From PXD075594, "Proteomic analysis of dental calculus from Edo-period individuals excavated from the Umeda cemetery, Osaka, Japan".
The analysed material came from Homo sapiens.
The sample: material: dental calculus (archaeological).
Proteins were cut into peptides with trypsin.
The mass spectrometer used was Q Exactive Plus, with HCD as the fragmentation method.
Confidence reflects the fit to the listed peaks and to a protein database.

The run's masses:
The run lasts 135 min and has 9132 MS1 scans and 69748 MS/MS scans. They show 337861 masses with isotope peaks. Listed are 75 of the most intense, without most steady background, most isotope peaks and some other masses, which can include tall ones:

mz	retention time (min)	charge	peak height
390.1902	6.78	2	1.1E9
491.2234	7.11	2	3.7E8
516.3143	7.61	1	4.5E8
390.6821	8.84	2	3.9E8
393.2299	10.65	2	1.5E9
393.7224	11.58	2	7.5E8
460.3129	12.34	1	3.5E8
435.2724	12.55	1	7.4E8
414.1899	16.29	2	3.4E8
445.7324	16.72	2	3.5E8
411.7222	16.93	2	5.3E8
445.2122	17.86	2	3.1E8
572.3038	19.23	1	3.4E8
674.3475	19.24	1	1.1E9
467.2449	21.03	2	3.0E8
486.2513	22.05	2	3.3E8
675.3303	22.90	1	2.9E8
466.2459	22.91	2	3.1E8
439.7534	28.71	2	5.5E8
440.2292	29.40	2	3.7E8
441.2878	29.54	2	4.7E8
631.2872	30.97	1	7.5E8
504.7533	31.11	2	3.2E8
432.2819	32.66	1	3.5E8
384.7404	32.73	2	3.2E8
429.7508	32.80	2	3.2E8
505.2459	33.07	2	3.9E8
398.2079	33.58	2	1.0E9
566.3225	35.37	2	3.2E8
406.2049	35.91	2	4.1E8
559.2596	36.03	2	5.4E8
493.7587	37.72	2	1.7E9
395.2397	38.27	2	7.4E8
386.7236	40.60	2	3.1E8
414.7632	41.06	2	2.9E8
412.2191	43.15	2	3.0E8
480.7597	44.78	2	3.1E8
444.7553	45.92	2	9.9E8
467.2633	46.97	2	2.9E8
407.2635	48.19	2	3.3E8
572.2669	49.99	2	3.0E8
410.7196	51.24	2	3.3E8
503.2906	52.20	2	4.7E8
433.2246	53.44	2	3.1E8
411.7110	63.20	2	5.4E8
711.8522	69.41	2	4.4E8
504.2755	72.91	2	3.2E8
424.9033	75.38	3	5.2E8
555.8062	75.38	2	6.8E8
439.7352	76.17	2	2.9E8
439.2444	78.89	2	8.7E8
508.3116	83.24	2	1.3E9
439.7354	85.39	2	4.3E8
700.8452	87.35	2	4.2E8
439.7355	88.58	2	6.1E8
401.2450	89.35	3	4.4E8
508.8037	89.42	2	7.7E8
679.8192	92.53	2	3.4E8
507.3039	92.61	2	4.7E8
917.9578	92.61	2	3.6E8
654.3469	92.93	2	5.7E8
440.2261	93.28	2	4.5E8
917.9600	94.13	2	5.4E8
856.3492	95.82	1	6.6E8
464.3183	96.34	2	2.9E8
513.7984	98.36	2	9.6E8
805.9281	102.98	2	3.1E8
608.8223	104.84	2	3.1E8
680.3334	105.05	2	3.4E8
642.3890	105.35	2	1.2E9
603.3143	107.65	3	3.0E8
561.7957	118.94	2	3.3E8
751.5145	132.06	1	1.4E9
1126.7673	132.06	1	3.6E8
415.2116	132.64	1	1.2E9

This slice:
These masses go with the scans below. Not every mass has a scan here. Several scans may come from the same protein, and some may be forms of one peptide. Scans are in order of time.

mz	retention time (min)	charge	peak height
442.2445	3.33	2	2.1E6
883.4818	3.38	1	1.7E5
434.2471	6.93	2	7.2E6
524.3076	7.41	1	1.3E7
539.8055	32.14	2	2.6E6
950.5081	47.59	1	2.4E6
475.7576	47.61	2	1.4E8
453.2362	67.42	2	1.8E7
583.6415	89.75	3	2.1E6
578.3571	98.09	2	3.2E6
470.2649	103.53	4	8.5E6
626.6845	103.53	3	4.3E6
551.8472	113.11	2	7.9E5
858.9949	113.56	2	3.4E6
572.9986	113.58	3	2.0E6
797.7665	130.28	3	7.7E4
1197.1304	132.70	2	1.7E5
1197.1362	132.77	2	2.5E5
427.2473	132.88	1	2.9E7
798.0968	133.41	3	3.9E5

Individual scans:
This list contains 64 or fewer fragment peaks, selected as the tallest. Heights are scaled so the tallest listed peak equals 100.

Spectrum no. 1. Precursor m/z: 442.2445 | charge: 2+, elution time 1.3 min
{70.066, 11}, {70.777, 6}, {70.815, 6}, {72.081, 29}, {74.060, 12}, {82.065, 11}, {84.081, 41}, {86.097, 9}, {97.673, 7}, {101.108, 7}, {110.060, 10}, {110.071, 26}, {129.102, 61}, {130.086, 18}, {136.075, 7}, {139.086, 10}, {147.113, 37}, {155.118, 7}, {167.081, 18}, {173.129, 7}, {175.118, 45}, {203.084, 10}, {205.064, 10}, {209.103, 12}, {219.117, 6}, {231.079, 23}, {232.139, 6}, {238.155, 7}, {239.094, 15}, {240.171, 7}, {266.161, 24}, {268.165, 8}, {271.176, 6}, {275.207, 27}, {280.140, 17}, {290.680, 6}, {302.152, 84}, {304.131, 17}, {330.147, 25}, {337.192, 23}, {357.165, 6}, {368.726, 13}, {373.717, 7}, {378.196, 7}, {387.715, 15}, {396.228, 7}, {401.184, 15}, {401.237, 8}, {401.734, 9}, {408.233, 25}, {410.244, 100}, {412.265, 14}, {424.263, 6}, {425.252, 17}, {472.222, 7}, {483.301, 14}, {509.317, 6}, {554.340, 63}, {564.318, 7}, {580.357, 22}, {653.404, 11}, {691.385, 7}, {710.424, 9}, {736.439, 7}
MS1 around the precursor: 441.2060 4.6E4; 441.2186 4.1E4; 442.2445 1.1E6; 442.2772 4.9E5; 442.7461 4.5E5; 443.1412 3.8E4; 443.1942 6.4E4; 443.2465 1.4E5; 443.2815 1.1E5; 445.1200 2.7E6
Assignments:
147.11	y1 +K
275.21	y2 +K
412.27	y3 +H
483.30	y4 +A
554.34	y5 +A
653.40	y6 +V
710.42	y7 +G
231.08	b2 +(+26.02)-M(+15.99)G
330.15	b3 +V
401.18	b4 +A
472.22	b5 +A
129.10	y1-H2O
130.09	y1-NH3
167.08	b2-CH4SO
203.08	a2
302.15	a3
410.24	p-CH4SO^2+
280.14	AAH internal
408.23	AAHK internal
72.08	V immonium
84.08	K-NH3 immonium
101.11	K immonium
110.07	H immonium
Rank 1: (+26.02)-M(+15.99)GVAAHKK
P(correct): 0.85
Close rivals: none
Protein: Protein S100-A8 (S100A8, P05109)

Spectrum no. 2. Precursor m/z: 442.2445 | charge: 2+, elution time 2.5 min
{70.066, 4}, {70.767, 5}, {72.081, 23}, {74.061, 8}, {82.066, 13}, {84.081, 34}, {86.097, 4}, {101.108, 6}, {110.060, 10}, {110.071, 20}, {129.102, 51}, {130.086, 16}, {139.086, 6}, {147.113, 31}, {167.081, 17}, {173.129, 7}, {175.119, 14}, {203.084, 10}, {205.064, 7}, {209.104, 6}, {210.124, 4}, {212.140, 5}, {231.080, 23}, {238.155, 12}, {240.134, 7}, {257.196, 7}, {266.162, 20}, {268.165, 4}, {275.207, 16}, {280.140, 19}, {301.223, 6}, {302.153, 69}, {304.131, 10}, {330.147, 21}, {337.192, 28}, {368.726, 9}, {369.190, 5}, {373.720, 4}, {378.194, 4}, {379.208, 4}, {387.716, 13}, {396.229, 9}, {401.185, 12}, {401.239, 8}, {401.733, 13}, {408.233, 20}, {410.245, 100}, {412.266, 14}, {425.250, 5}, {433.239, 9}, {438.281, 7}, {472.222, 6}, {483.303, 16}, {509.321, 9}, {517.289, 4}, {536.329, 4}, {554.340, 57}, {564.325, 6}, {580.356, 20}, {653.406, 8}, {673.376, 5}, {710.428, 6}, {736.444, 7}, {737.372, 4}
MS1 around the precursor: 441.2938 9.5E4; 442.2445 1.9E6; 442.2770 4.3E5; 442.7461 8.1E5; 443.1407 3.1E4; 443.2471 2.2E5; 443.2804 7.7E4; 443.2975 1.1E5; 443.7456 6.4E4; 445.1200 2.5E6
Same precursor as scan 1. Shared peaks include scan 1's b5, y1, y2, y3, y4, y5, y6 and y7.
Assignments:
147.11	y1 +K
275.21	y2 +K
412.27	y3 +H
483.30	y4 +A
554.34	y5 +A
653.41	y6 +V
710.43	y7 +G
231.08	b2 +(+26.02)-M(+15.99)G
330.15	b3 +V
401.19	b4 +A
472.22	b5 +A
737.37	b7 +HK
369.19	b7^2+
129.10	y1-H2O
130.09	y1-NH3
257.20	y2-H2O
167.08	b2-CH4SO
673.38	b7-CH4SO
203.08	a2
302.15	a3
410.25	p-CH4SO^2+
433.24	p-H2O^2+
280.14	AAH internal
379.21	VAAH internal
408.23	AAHK internal
72.08	V immonium
84.08	K-NH3 immonium
101.11	K immonium
110.07	H immonium
Rank 1: (+26.02)-M(+15.99)GVAAHKK
P(correct): 0.85
Close rivals: none
Protein: Protein S100-A8 (S100A8, P05109)

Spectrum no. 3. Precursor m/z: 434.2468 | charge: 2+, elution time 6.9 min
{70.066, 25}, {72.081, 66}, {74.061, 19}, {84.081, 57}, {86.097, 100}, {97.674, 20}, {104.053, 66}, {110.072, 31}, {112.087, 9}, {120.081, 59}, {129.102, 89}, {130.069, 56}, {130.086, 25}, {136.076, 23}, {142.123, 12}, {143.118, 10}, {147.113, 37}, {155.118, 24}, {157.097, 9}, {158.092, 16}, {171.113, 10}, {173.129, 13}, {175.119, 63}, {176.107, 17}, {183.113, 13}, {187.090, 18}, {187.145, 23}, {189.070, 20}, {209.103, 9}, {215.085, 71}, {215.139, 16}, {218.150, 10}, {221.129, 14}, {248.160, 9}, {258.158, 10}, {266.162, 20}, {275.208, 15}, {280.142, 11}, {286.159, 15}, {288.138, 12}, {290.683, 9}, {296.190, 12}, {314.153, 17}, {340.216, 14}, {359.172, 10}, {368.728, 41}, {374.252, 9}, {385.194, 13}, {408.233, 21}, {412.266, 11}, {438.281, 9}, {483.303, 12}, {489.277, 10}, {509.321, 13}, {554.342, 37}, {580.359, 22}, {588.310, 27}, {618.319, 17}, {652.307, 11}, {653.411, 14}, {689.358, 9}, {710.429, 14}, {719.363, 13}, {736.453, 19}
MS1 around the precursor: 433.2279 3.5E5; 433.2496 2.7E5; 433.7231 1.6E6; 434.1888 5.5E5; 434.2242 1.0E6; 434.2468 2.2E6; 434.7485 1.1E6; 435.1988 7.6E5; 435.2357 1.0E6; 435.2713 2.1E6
Compared with scan 1, this peptide measures about 16.00 Da lighter. Shared peaks include scan 1's y1, y2, y3, y4, y5, y6 and y7. Moved by the same mass: that scan's b2 to 215.09, b3 to 314.15, b4 to 385.19.
Assignments:
147.11	y1 +K
275.21	y2 +K
412.27	y3 +H
483.30	y4 +A
554.34	y5 +A
653.41	y6 +V
710.43	y7 +G
215.09	b2 +(+26.02)-MG
314.15	b3 +V
385.19	b4 +A
129.10	y1-H2O
130.09	y1-NH3
288.14	b6-H2O^2+
130.07	a1
187.09	a2
286.16	a3
280.14	AAH internal
408.23	AAHK internal
72.08	V immonium
84.08	K-NH3 immonium
104.05	M immonium
110.07	H immonium
Rank 1: (+26.02)-MGVAAHKK
P(correct): 0.75
Close rivals: none
Protein: Protein S100-A8 (S100A8, P05109), if the peptide is right

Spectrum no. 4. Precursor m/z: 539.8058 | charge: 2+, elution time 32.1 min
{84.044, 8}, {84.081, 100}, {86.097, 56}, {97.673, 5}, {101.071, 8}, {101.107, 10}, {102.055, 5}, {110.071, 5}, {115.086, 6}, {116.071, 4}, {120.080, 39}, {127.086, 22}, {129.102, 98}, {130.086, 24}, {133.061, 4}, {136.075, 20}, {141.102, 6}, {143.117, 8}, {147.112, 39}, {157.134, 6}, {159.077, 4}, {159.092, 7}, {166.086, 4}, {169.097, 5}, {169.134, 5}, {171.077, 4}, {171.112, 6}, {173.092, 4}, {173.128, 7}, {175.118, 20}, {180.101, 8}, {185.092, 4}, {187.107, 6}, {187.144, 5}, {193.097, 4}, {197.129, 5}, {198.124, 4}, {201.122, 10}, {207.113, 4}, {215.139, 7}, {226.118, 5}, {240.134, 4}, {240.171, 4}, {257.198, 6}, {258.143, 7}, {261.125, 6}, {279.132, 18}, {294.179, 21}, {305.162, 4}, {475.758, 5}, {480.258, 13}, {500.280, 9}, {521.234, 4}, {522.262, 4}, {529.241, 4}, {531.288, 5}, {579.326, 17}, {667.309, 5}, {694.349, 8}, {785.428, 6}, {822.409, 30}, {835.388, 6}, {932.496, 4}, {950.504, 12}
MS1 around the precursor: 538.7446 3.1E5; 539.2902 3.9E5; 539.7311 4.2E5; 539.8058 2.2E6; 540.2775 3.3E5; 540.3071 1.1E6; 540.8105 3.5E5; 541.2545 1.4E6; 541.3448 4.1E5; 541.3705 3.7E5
Assignments:
147.11	y1 +K
294.18	y2 +F
480.26	y3 +W
579.33	y4 +V
694.35	y5 +D
822.41	y7 +GA
950.50	y8 +K
475.76	y8^2+
257.20	b2 +KK
500.28	b5 +GAD
785.43	b7 +VW
932.50	b8 +F
129.10	y1-H2O
130.09	y1-NH3
240.17	b2-NH3
101.11	a1
531.29	p-NH3^2+
84.08	K-NH3 immonium
120.08	F immonium
159.09	W immonium
Rank 1: KKGADVWFK
P(correct): 0.99
Close rivals: none
Protein: Protein S100-A8 (S100A8, P05109)

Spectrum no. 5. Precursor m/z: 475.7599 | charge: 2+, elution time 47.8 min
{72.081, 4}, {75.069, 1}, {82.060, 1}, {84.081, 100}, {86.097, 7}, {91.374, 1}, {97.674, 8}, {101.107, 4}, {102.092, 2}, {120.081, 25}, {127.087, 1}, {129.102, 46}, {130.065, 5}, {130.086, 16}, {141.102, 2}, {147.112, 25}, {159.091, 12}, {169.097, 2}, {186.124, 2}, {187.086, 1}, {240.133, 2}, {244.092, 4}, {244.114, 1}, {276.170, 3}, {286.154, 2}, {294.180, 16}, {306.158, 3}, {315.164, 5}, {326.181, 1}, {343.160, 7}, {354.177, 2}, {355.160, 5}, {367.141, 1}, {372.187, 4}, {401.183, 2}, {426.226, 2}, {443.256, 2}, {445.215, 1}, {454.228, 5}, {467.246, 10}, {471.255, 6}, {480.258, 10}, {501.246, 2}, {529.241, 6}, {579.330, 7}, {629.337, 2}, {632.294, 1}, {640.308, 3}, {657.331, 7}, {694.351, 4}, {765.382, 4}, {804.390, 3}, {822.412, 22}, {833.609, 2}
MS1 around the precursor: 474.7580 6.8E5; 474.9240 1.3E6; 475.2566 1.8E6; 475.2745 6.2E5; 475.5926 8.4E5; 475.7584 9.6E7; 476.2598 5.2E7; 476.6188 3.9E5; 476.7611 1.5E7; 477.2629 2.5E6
Compared with scan 4, the neutral mass is about 128.09 Da lighter. The peaks in common include that scan's y1, y2, y3, y4, y5 and y7. Shifted by that mass: that scan's b5 to 372.19 (b4 here), b7 to 657.33 (b6 here), b8 to 804.39 (b7 here).
Assignments:
147.11	y1 +K
294.18	y2 +F
480.26	y3 +W
579.33	y4 +V
694.35	y5 +D
765.38	y6 +A
822.41	y7 +G
186.12	b2 +KG
372.19	b4 +AD
471.26	b5 +V
657.33	b6 +W
804.39	b7 +F
129.10	y1-H2O
130.09	y1-NH3
276.17	y2-H2O
169.10	b2-NH3
240.13	b3-NH3
354.18	b4-H2O
355.16	b4-NH3
454.23	b5-NH3
640.31	b6-NH3
101.11	a1
629.34	a6
467.25	p-NH3^2+
244.09	GAD internal
286.15	VW internal
343.16	GADV internal
401.18	DVW internal
72.08	V immonium
84.08	K-NH3 immonium
120.08	F immonium
159.09	W immonium
Rank 1: KGADVWFK
P(correct): 0.99
Close rivals: none
Protein: Protein S100-A8 (S100A8, P05109)

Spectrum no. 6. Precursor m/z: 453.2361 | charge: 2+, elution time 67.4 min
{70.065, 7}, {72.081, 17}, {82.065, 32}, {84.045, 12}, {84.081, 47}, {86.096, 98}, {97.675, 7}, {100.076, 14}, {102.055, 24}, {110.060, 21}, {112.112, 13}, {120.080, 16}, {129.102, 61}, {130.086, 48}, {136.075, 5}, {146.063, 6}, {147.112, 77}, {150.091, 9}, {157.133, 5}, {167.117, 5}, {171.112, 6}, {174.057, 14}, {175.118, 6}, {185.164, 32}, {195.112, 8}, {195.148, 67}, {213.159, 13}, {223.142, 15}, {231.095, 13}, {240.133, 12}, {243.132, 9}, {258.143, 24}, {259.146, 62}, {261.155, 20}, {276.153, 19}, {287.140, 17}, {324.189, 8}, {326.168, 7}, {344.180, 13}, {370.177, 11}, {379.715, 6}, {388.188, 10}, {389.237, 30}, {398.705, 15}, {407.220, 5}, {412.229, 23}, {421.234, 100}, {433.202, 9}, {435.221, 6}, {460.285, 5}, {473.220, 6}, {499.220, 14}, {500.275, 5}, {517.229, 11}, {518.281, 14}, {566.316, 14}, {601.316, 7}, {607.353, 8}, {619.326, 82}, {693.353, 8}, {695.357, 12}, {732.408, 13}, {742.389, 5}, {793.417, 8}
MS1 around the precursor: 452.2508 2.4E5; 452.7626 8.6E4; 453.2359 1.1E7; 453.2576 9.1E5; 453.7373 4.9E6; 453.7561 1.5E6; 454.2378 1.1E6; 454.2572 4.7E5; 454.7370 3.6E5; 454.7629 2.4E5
Assignments:
147.11	y1 +K
276.15	y2 +E
389.24	y3 +L
518.28	y4 +E
619.33	y5 +T
732.41	y6 +L
174.06	b1 +(+42.01)-M
287.14	b2 +L
388.19	b3 +T
517.23	b4 +E
129.10	y1-H2O
130.09	y1-NH3
258.14	y2-H2O
601.32	y5-H2O
370.18	b3-H2O
499.22	b4-H2O
146.06	a1
259.15	a2
231.10	TE internal
243.13	EL internal
326.17	LTE-H2O internal
344.18	LTE internal
473.22	TELE internal
84.05	E-H2O immonium
84.08	K-NH3 immonium
86.10	L/I immonium
102.06	E immonium
Rank 1: (+42.01)-MLTELEK
P(correct): 0.99
Close rivals: none
Protein: Protein S100-A8 (S100A8, P05109)

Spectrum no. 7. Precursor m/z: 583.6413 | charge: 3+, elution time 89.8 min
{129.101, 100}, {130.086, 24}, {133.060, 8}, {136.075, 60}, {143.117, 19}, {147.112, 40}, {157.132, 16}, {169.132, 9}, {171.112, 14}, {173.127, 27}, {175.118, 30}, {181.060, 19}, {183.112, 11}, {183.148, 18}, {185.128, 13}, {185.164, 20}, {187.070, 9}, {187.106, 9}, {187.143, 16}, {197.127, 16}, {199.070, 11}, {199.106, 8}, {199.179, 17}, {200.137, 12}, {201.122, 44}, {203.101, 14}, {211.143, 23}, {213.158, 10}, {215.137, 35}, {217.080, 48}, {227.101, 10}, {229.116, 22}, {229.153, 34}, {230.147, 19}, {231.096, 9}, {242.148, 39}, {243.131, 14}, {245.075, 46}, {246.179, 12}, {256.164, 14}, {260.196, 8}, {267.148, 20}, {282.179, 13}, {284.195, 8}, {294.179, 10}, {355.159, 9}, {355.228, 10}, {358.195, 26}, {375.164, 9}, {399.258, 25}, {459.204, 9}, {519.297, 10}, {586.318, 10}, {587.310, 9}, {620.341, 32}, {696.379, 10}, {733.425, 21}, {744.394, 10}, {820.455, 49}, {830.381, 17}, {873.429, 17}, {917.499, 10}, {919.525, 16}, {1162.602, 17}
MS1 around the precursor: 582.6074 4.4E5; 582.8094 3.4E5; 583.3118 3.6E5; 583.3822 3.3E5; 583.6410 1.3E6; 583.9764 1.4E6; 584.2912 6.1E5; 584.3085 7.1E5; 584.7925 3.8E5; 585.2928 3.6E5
Assignments:
147.11	y1 +K
246.18	y2 +V
519.30	y4 +C(+57.02)L
620.34	y5 +T
733.43	y6 +L
820.46	y7 +S
919.53	y8 +V
1162.60	y10 +N(+0.98)Q
696.38	y12^2+ +TK
245.08	b2 +DE
459.20	b4 +LT
587.31	b5 +K
830.38	b7 +N(+0.98)Q
129.10	y1-H2O
130.09	y1-NH3
229.15	y2-NH3
744.39	y13-NH3^2+
217.08	a2
Rank 1: DELTKN(+0.98)QVSLTC(+57.02)LVK
P(correct): 0.60
Close rivals: DELTKNQ(+0.98)VSLTC(+57.02)LVK (prob. 0.40)
The peaks do not settle the modification site.
Protein: Immunoglobulin gamma-1 heavy chain (P0DOX5) (or a close relative)

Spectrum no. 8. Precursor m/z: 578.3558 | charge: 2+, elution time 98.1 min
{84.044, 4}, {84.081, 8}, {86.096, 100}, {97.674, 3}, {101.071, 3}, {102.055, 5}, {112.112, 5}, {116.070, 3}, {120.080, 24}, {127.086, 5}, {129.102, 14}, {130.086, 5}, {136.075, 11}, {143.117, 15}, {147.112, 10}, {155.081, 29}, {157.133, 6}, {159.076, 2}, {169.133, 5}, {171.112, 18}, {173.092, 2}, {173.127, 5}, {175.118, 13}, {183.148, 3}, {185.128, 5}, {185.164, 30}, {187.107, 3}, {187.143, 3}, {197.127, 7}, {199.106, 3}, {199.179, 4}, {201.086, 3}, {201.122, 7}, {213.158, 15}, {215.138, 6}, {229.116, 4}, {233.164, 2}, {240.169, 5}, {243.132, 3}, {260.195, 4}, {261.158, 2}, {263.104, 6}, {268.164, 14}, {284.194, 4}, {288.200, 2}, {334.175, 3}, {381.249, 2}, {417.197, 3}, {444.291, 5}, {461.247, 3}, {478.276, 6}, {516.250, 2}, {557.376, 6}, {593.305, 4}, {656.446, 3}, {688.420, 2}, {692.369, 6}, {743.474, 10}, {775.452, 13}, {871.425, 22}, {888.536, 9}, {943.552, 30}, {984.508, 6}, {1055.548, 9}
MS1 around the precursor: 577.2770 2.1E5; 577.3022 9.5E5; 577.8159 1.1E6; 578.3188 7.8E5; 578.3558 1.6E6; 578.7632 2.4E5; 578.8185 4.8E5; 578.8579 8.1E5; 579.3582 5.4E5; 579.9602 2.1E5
Assignments:
147.11	y1 +K
260.20	y2 +L
688.42	y6
775.45	y7 +S
888.54	y8 +I
155.08	b2 +(+26.02)-AG
268.16	b3 +I
381.25	b4 +I
129.10	y1-H2O
130.09	y1-NH3
127.09	a2
240.17	a3
284.19	GII internal
417.20	STVE internal
84.04	E-H2O immonium
84.08	K-NH3 immonium
86.10	L/I immonium
102.06	E immonium
Rank 1: (+26.02)-AGIISTVEVLK
P(correct): 0.85
Close rivals: none
Protein: Puromycin-sensitive aminopeptidase (NPEPPS, P55786)

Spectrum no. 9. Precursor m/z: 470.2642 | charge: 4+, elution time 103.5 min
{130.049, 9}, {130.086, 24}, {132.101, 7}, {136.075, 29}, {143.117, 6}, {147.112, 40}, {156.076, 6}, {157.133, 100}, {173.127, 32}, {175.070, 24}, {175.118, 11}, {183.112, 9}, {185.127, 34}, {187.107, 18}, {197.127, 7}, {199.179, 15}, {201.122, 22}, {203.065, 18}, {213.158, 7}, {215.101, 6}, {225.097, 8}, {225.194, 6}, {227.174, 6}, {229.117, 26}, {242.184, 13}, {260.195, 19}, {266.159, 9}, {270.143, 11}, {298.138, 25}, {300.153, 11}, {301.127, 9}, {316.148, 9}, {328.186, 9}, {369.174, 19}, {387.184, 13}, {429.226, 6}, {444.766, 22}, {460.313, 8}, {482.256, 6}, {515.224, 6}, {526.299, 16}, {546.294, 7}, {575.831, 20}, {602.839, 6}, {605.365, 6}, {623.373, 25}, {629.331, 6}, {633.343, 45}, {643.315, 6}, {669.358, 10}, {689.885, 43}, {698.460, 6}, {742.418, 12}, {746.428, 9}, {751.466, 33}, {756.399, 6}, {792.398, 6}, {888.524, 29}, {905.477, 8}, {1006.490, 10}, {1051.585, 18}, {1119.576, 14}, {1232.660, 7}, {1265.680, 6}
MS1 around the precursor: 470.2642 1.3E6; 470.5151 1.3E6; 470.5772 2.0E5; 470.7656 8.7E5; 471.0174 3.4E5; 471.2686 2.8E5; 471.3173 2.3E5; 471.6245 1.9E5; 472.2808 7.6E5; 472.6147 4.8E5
Assignments:
147.11	y1 +K
260.20	y2 +I
460.31	y4 +SL
623.37	y5 +Y
751.47	y6 +K
888.52	y7 +H
444.77	y7^2+
1051.59	y8 +Y
526.30	y8^2+
575.83	y9^2+ +V
1265.68	y10 +D
633.34	y10^2+
689.89	y11^2+ +I
746.43	y12^2+ +I
185.13	b2 +AL
300.15	b3 +N(+0.98)
387.18	b4 +S
130.09	y1-NH3
242.18	y2-H2O
605.37	y5-H2O
369.17	b4-H2O
482.26	b5-H2O
157.13	a2
173.13	SI-CO internal
175.07	N(+0.98)S-CO internal
183.11	SI-H2O internal
187.11	DV-CO internal
199.18	II-CO internal
201.12	SI internal
203.07	N(+0.98)S internal
215.10	DV internal
227.17	II internal
229.12	LN(+0.98) internal
266.16	HK internal
298.14	LN(+0.98)S-H2O internal
301.13	YH internal
316.15	LN(+0.98)S internal
328.19	IDV internal
515.22	DVYH internal
136.08	Y immonium
Rank 1: ALN(+0.98)SIIDVYHKYSLIK
P(correct): 0.98
Close rivals: none
Protein: Protein S100-A8 (S100A8, P05109)

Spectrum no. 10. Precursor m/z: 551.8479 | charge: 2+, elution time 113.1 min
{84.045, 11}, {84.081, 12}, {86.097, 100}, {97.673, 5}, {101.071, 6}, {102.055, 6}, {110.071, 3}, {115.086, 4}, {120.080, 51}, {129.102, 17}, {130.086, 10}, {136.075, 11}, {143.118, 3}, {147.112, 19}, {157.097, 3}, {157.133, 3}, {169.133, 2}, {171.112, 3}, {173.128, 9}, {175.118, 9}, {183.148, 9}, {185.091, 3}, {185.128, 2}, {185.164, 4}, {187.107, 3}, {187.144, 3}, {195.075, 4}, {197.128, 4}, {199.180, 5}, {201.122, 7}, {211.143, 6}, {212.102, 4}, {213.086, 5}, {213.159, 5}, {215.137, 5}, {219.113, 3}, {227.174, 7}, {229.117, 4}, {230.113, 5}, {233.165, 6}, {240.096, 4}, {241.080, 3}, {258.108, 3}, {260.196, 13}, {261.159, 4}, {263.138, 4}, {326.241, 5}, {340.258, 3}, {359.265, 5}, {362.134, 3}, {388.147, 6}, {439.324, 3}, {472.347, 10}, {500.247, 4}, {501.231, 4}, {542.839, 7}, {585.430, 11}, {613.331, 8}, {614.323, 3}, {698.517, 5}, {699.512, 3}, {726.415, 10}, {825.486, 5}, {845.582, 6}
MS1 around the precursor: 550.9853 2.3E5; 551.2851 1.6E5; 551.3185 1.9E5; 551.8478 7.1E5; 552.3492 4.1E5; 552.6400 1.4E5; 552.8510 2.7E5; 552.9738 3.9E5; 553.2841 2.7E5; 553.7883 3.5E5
Assignments:
147.11	y1 +K
260.20	y2 +I
359.27	y3 +V
472.35	y4 +L
585.43	y5 +I
698.52	y6 +L
845.58	y7 +F
258.11	b2 +QE
129.10	y1-H2O
130.09	y1-NH3
240.10	b2-H2O
241.08	b2-NH3
388.15	b3-NH3
500.25	b4-H2O
501.23	b4-NH3
613.33	b5-H2O
726.42	b6-H2O
825.49	b7-H2O
101.07	a1
230.11	a2
542.84	p-H2O^2+
185.16	LV-CO internal
199.18	LI-CO internal
213.16	LV internal
227.17	LI internal
233.17	FL-CO internal
261.16	FL internal
326.24	ILV internal
340.26	LIL internal
439.32	LILV internal
84.05	E-H2O immonium
84.08	K-NH3 immonium
86.10	L/I immonium
102.06	E immonium
120.08	F immonium
Rank 1: QEFLILVIK
P(correct): 0.99
Close rivals: none
Protein: Protein S100-A8 (S100A8, P05109)

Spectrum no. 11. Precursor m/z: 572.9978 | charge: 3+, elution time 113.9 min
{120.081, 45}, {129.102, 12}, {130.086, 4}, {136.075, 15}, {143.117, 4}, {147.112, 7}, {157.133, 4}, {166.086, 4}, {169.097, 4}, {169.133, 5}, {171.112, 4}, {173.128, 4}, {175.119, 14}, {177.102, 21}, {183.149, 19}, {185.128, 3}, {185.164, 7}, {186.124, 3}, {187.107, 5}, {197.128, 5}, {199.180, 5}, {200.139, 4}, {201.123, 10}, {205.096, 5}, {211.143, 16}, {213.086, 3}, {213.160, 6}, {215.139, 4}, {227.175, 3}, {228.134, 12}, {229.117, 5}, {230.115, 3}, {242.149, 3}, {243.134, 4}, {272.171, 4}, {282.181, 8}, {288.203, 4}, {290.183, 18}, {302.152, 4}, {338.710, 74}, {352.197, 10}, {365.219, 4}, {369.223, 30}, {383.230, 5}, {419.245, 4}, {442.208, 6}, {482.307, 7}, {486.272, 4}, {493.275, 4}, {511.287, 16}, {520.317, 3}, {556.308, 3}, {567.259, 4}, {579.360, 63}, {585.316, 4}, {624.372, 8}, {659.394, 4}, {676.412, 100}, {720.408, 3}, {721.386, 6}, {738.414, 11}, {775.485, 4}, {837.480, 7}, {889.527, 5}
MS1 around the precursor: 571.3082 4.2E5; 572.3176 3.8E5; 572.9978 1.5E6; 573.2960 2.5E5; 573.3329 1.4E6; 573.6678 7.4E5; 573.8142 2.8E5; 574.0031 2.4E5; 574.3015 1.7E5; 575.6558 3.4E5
Assignments:
175.12	y1 +R
272.17	y2 +P
369.22	y3 +P
482.31	y4 +L
579.36	y5 +P
290.18	y5^2+
676.41	y6 +P
338.71	y6^2+
775.49	y7 +V
889.53	y8 +N
205.10	b2 +GF
302.15	b3 +P
486.27	b5 +LA
352.20	y3-NH3
177.10	a2
157.13	LA-CO internal
169.13	VP-CO internal
183.15	PL-CO internal
185.13	LA internal
197.13	VP internal
200.14	LN-CO internal
211.14	PL internal
228.13	LN internal
230.12	TQ internal
242.15	QL internal
282.18	PLA internal
383.23	PLAT internal
511.29	PLATQ internal
624.37	PLATQL internal
120.08	F immonium
Rank 1: GFPLATQLNVPPLPPR
P(correct): 0.99
Close rivals: none
Protein: Proline-rich protein 27 (PRR27, Q6MZM9)

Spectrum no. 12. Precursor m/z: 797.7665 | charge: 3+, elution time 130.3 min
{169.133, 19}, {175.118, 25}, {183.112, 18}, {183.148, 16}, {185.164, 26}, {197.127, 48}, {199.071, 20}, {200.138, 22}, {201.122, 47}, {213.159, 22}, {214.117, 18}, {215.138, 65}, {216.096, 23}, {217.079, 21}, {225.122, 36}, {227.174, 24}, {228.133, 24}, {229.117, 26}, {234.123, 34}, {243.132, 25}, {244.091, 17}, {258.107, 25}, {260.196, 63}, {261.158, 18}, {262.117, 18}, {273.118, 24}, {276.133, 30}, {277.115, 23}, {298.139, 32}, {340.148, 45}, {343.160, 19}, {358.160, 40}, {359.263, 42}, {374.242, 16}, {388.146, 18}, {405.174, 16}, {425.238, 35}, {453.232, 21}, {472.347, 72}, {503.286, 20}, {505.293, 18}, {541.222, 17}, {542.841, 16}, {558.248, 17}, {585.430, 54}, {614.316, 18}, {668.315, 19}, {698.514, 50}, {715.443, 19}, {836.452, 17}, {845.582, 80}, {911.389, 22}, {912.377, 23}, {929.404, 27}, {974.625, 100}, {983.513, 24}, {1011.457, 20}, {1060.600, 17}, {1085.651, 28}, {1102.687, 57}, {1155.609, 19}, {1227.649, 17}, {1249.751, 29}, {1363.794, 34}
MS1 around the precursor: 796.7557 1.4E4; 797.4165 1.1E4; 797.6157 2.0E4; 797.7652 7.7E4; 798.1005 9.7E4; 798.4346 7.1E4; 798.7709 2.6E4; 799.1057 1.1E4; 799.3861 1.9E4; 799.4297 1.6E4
Compared with scan 10, the neutral mass is about 1288.60 Da heavier. Shared peaks include that scan's y2, y3, y4, y5, y6 and y7.
Assignments:
260.20	y2 +IK
359.26	y3 +V
472.35	y4 +L
585.43	y5 +I
698.51	y6 +L
845.58	y7 +F
974.63	y8 +E
1102.69	y9 +Q
1249.75	y10 +F
1363.79	y11 +N
243.13	b2 +EL
358.16	b3 +D
1085.65	y9-NH3
542.84	y9-H2O^2+
225.12	b2-H2O
340.15	b3-H2O
453.23	b4-H2O
668.32	b6-H2O
1011.46	b10-NH3
215.14	a2
185.16	LV-CO internal
199.07	TD-H2O internal
200.14	IN-CO internal
201.12	LD-CO internal
213.16	LV internal
214.12	VN internal
216.10	NT internal
217.08	TD internal
227.17	LI internal
228.13	IN internal
229.12	LD internal
234.12	NF-CO internal
244.09	DGA internal
258.11	QE internal
261.16	FL internal
262.12	NF internal
276.13	FQ internal
277.12	EF internal
343.16	DIN internal
374.24	FLI internal
388.15	NTDG internal
405.17	FQE internal
503.29	EFLI internal
Rank 1: ELDINTDGAVNFQEFLILVIK
P(correct): 0.99
Close rivals: none
Protein: Protein S100-A8 (S100A8, P05109)

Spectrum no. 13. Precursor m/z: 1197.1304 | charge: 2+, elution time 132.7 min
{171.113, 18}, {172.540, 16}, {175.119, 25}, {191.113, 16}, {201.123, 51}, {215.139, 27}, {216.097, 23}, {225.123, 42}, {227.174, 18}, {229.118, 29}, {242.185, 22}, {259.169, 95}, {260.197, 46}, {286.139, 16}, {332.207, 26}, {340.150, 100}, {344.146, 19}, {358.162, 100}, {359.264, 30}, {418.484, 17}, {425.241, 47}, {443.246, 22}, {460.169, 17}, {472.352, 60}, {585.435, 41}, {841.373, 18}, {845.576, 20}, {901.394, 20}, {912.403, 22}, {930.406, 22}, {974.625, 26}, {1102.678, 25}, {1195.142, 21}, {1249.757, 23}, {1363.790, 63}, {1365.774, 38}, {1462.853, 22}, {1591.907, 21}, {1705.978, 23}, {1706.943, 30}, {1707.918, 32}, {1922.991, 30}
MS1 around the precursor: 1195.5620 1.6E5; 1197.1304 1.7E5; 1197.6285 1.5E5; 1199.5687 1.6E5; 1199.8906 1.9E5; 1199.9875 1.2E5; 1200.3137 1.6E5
Relative to scan 12, the neutral mass is about 1.97 Da heavier. Shared peaks include scan 12's y2, y3, y4, y5, y7, y8, y9 and y10.
Assignments:
260.20	y2 +IK
359.26	y3 +V
472.35	y4 +L
585.44	y5 +I
845.58	y7 +FL
974.63	y8 +E
1102.68	y9 +Q
1249.76	y10 +F
1591.91	y14
1706.94	y15 +D
1922.99	y17 +N(+0.98)T
358.16	b3 +ELD
930.41	b9
242.19	y2-H2O
225.12	b2-H2O
340.15	b3-H2O
841.37	b8-H2O
912.40	b9-H2O
215.14	a2
171.11	AV internal
201.12	LD-CO internal
227.17	LI internal
229.12	LD internal
286.14	AVN(+0.98) internal
344.15	DIN(+0.98) internal
Rank 1: ELDIN(+0.98)TDGAVN(+0.98)FQEFLILVIK
P(correct): 0.55
Close rivals: ELDIN(+0.98)TDGAVNFQEFLILVIK picked at isotope +1 (prob. 0.45)
Either deamidation, or the instrument picked a heavier isotope.
Protein: Protein S100-A8 (S100A8, P05109)

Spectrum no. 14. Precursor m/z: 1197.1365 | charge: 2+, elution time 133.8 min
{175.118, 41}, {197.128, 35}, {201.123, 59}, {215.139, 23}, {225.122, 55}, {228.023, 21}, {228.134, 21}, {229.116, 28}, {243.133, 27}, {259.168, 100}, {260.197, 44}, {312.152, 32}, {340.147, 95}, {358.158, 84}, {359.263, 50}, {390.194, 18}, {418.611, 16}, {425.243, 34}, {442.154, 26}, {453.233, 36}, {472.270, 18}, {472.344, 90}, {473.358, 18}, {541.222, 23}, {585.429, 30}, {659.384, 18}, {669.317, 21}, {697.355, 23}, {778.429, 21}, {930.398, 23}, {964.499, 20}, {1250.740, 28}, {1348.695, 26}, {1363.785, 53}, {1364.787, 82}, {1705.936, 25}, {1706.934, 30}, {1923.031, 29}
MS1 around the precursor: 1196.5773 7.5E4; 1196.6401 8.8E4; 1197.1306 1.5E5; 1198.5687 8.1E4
Assignments:
260.20	y2 +IK
359.26	y3 +V
472.34	y4 +L
585.43	y5 +I
1363.79	y11
1705.94	y15
243.13	b2 +EL
358.16	b3 +D
930.40	b9
225.12	b2-H2O
340.15	b3-H2O
453.23	b4-H2O
215.14	a2
201.12	LD-CO internal
228.13	GAV internal
229.12	LD internal
1364.79	y11 13C
1706.93	y15 13C
Rank 1: ELDIN(+0.98)TDGAVNFQEFLILVIK picked at isotope +1
P(correct): 0.70
Close rivals: ELDINTDGAVNFQ(+0.98)EFLILVIK picked at isotope +1 (prob. 0.10); ELDIN(+0.98)TDGAVNFQ(+0.98)EFLILVIK (prob. 0.05)
Either deamidation, or the instrument picked a heavier isotope.
Protein: Protein S100-A8 (S100A8, P05109)

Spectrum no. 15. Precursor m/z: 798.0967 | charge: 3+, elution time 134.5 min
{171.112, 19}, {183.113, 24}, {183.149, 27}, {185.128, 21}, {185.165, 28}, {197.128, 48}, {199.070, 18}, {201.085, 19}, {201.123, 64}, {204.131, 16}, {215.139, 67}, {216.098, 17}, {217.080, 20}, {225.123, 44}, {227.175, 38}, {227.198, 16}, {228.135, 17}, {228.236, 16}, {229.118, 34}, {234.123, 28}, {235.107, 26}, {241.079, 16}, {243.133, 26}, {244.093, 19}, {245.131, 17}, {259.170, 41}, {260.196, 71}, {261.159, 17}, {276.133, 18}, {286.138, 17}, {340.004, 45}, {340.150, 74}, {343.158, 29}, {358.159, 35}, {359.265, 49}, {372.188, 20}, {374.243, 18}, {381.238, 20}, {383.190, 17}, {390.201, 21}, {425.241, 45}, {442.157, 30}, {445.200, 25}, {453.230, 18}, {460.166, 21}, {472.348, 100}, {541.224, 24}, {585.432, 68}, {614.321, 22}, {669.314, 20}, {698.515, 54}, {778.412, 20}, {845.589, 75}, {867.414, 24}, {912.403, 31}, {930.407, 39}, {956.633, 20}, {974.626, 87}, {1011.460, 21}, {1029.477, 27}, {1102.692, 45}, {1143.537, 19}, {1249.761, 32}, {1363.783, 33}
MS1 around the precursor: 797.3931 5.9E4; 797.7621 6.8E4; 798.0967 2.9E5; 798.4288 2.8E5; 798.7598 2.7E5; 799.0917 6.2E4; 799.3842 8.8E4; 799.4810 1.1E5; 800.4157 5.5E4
Relative to scan 12, this peptide measures about 0.99 Da heavier. Recurring here: scan 12's y4, y5, y6, y7, y8, y9, y10 and y11.
Assignments:
260.20	y2 +IK
359.27	y3 +V
472.35	y4 +L
585.43	y5 +I
698.52	y6 +L
845.59	y7 +F
974.63	y8 +E
1102.69	y9 +Q
1249.76	y10 +F
1363.78	y11 +N
243.13	b2 +EL
358.16	b3 +D
930.41	b9
1029.48	b10 +V
956.63	y8-H2O
225.12	b2-H2O
340.15	b3-H2O
453.23	b4-H2O
669.31	b6-H2O
912.40	b9-H2O
1011.46	b10-H2O
215.14	a2
171.11	AV internal
199.07	N(+0.98)T-H2O internal
201.12	LD-CO internal
217.08	N(+0.98)T internal
227.18	LI internal
228.14	GAV internal
229.12	LD internal
244.09	DGA internal
261.16	FL internal
276.13	FQ internal
343.16	DGAV internal
372.19	EFL-H2O internal
374.24	FLI internal
390.20	EFL internal
Rank 1: ELDIN(+0.98)TDGAVNFQEFLILVIK
P(correct): 0.90
Close rivals: none
Protein: Protein S100-A8 (S100A8, P05109)

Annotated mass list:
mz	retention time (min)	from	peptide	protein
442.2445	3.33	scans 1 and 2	(+26.02)-M(+15.99)GVAAHKK	S100A8
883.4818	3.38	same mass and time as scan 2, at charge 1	(+26.02)-M(+15.99)GVAAHKK	S100A8
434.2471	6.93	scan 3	(+26.02)-MGVAAHKK (uncertain)	S100A8, if the peptide is right
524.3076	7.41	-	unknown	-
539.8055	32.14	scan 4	KKGADVWFK	S100A8
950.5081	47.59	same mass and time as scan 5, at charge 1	KGADVWFK	S100A8
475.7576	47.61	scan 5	KGADVWFK	S100A8
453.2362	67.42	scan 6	(+42.01)-MLTELEK	S100A8
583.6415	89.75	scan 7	DELTKN(+0.98)QVSLTC(+57.02)LVK (site uncertain)	Immunoglobulin gamma-1 heavy chain (P0DOX5) (or a close relative)
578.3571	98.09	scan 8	(+26.02)-AGIISTVEVLK	NPEPPS
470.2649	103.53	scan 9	ALN(+0.98)SIIDVYHKYSLIK	S100A8
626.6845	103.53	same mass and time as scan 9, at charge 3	ALN(+0.98)SIIDVYHKYSLIK	S100A8
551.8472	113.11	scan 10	QEFLILVIK	S100A8
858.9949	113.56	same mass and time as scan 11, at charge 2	GFPLATQLNVPPLPPR	PRR27
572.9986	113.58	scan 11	GFPLATQLNVPPLPPR	PRR27
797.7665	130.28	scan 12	ELDINTDGAVNFQEFLILVIK	S100A8
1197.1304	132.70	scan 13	ELDIN(+0.98)TDGAVN(+0.98)FQEFLILVIK (uncertain)	S100A8
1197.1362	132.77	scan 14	ELDIN(+0.98)TDGAVNFQEFLILVIK picked at isotope +1 (uncertain)	S100A8
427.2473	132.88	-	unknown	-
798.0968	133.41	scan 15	ELDIN(+0.98)TDGAVNFQEFLILVIK	S100A8

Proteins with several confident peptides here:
- Scans 1, 2, 4, 5, 6, 9, 10, 12, 13, 14 and 15: 7 peptides of Protein S100-A8 (S100A8, P05109). These scans cover residues 1-23 and 48-85 of its 93 residues. Scan 3 may belong here too.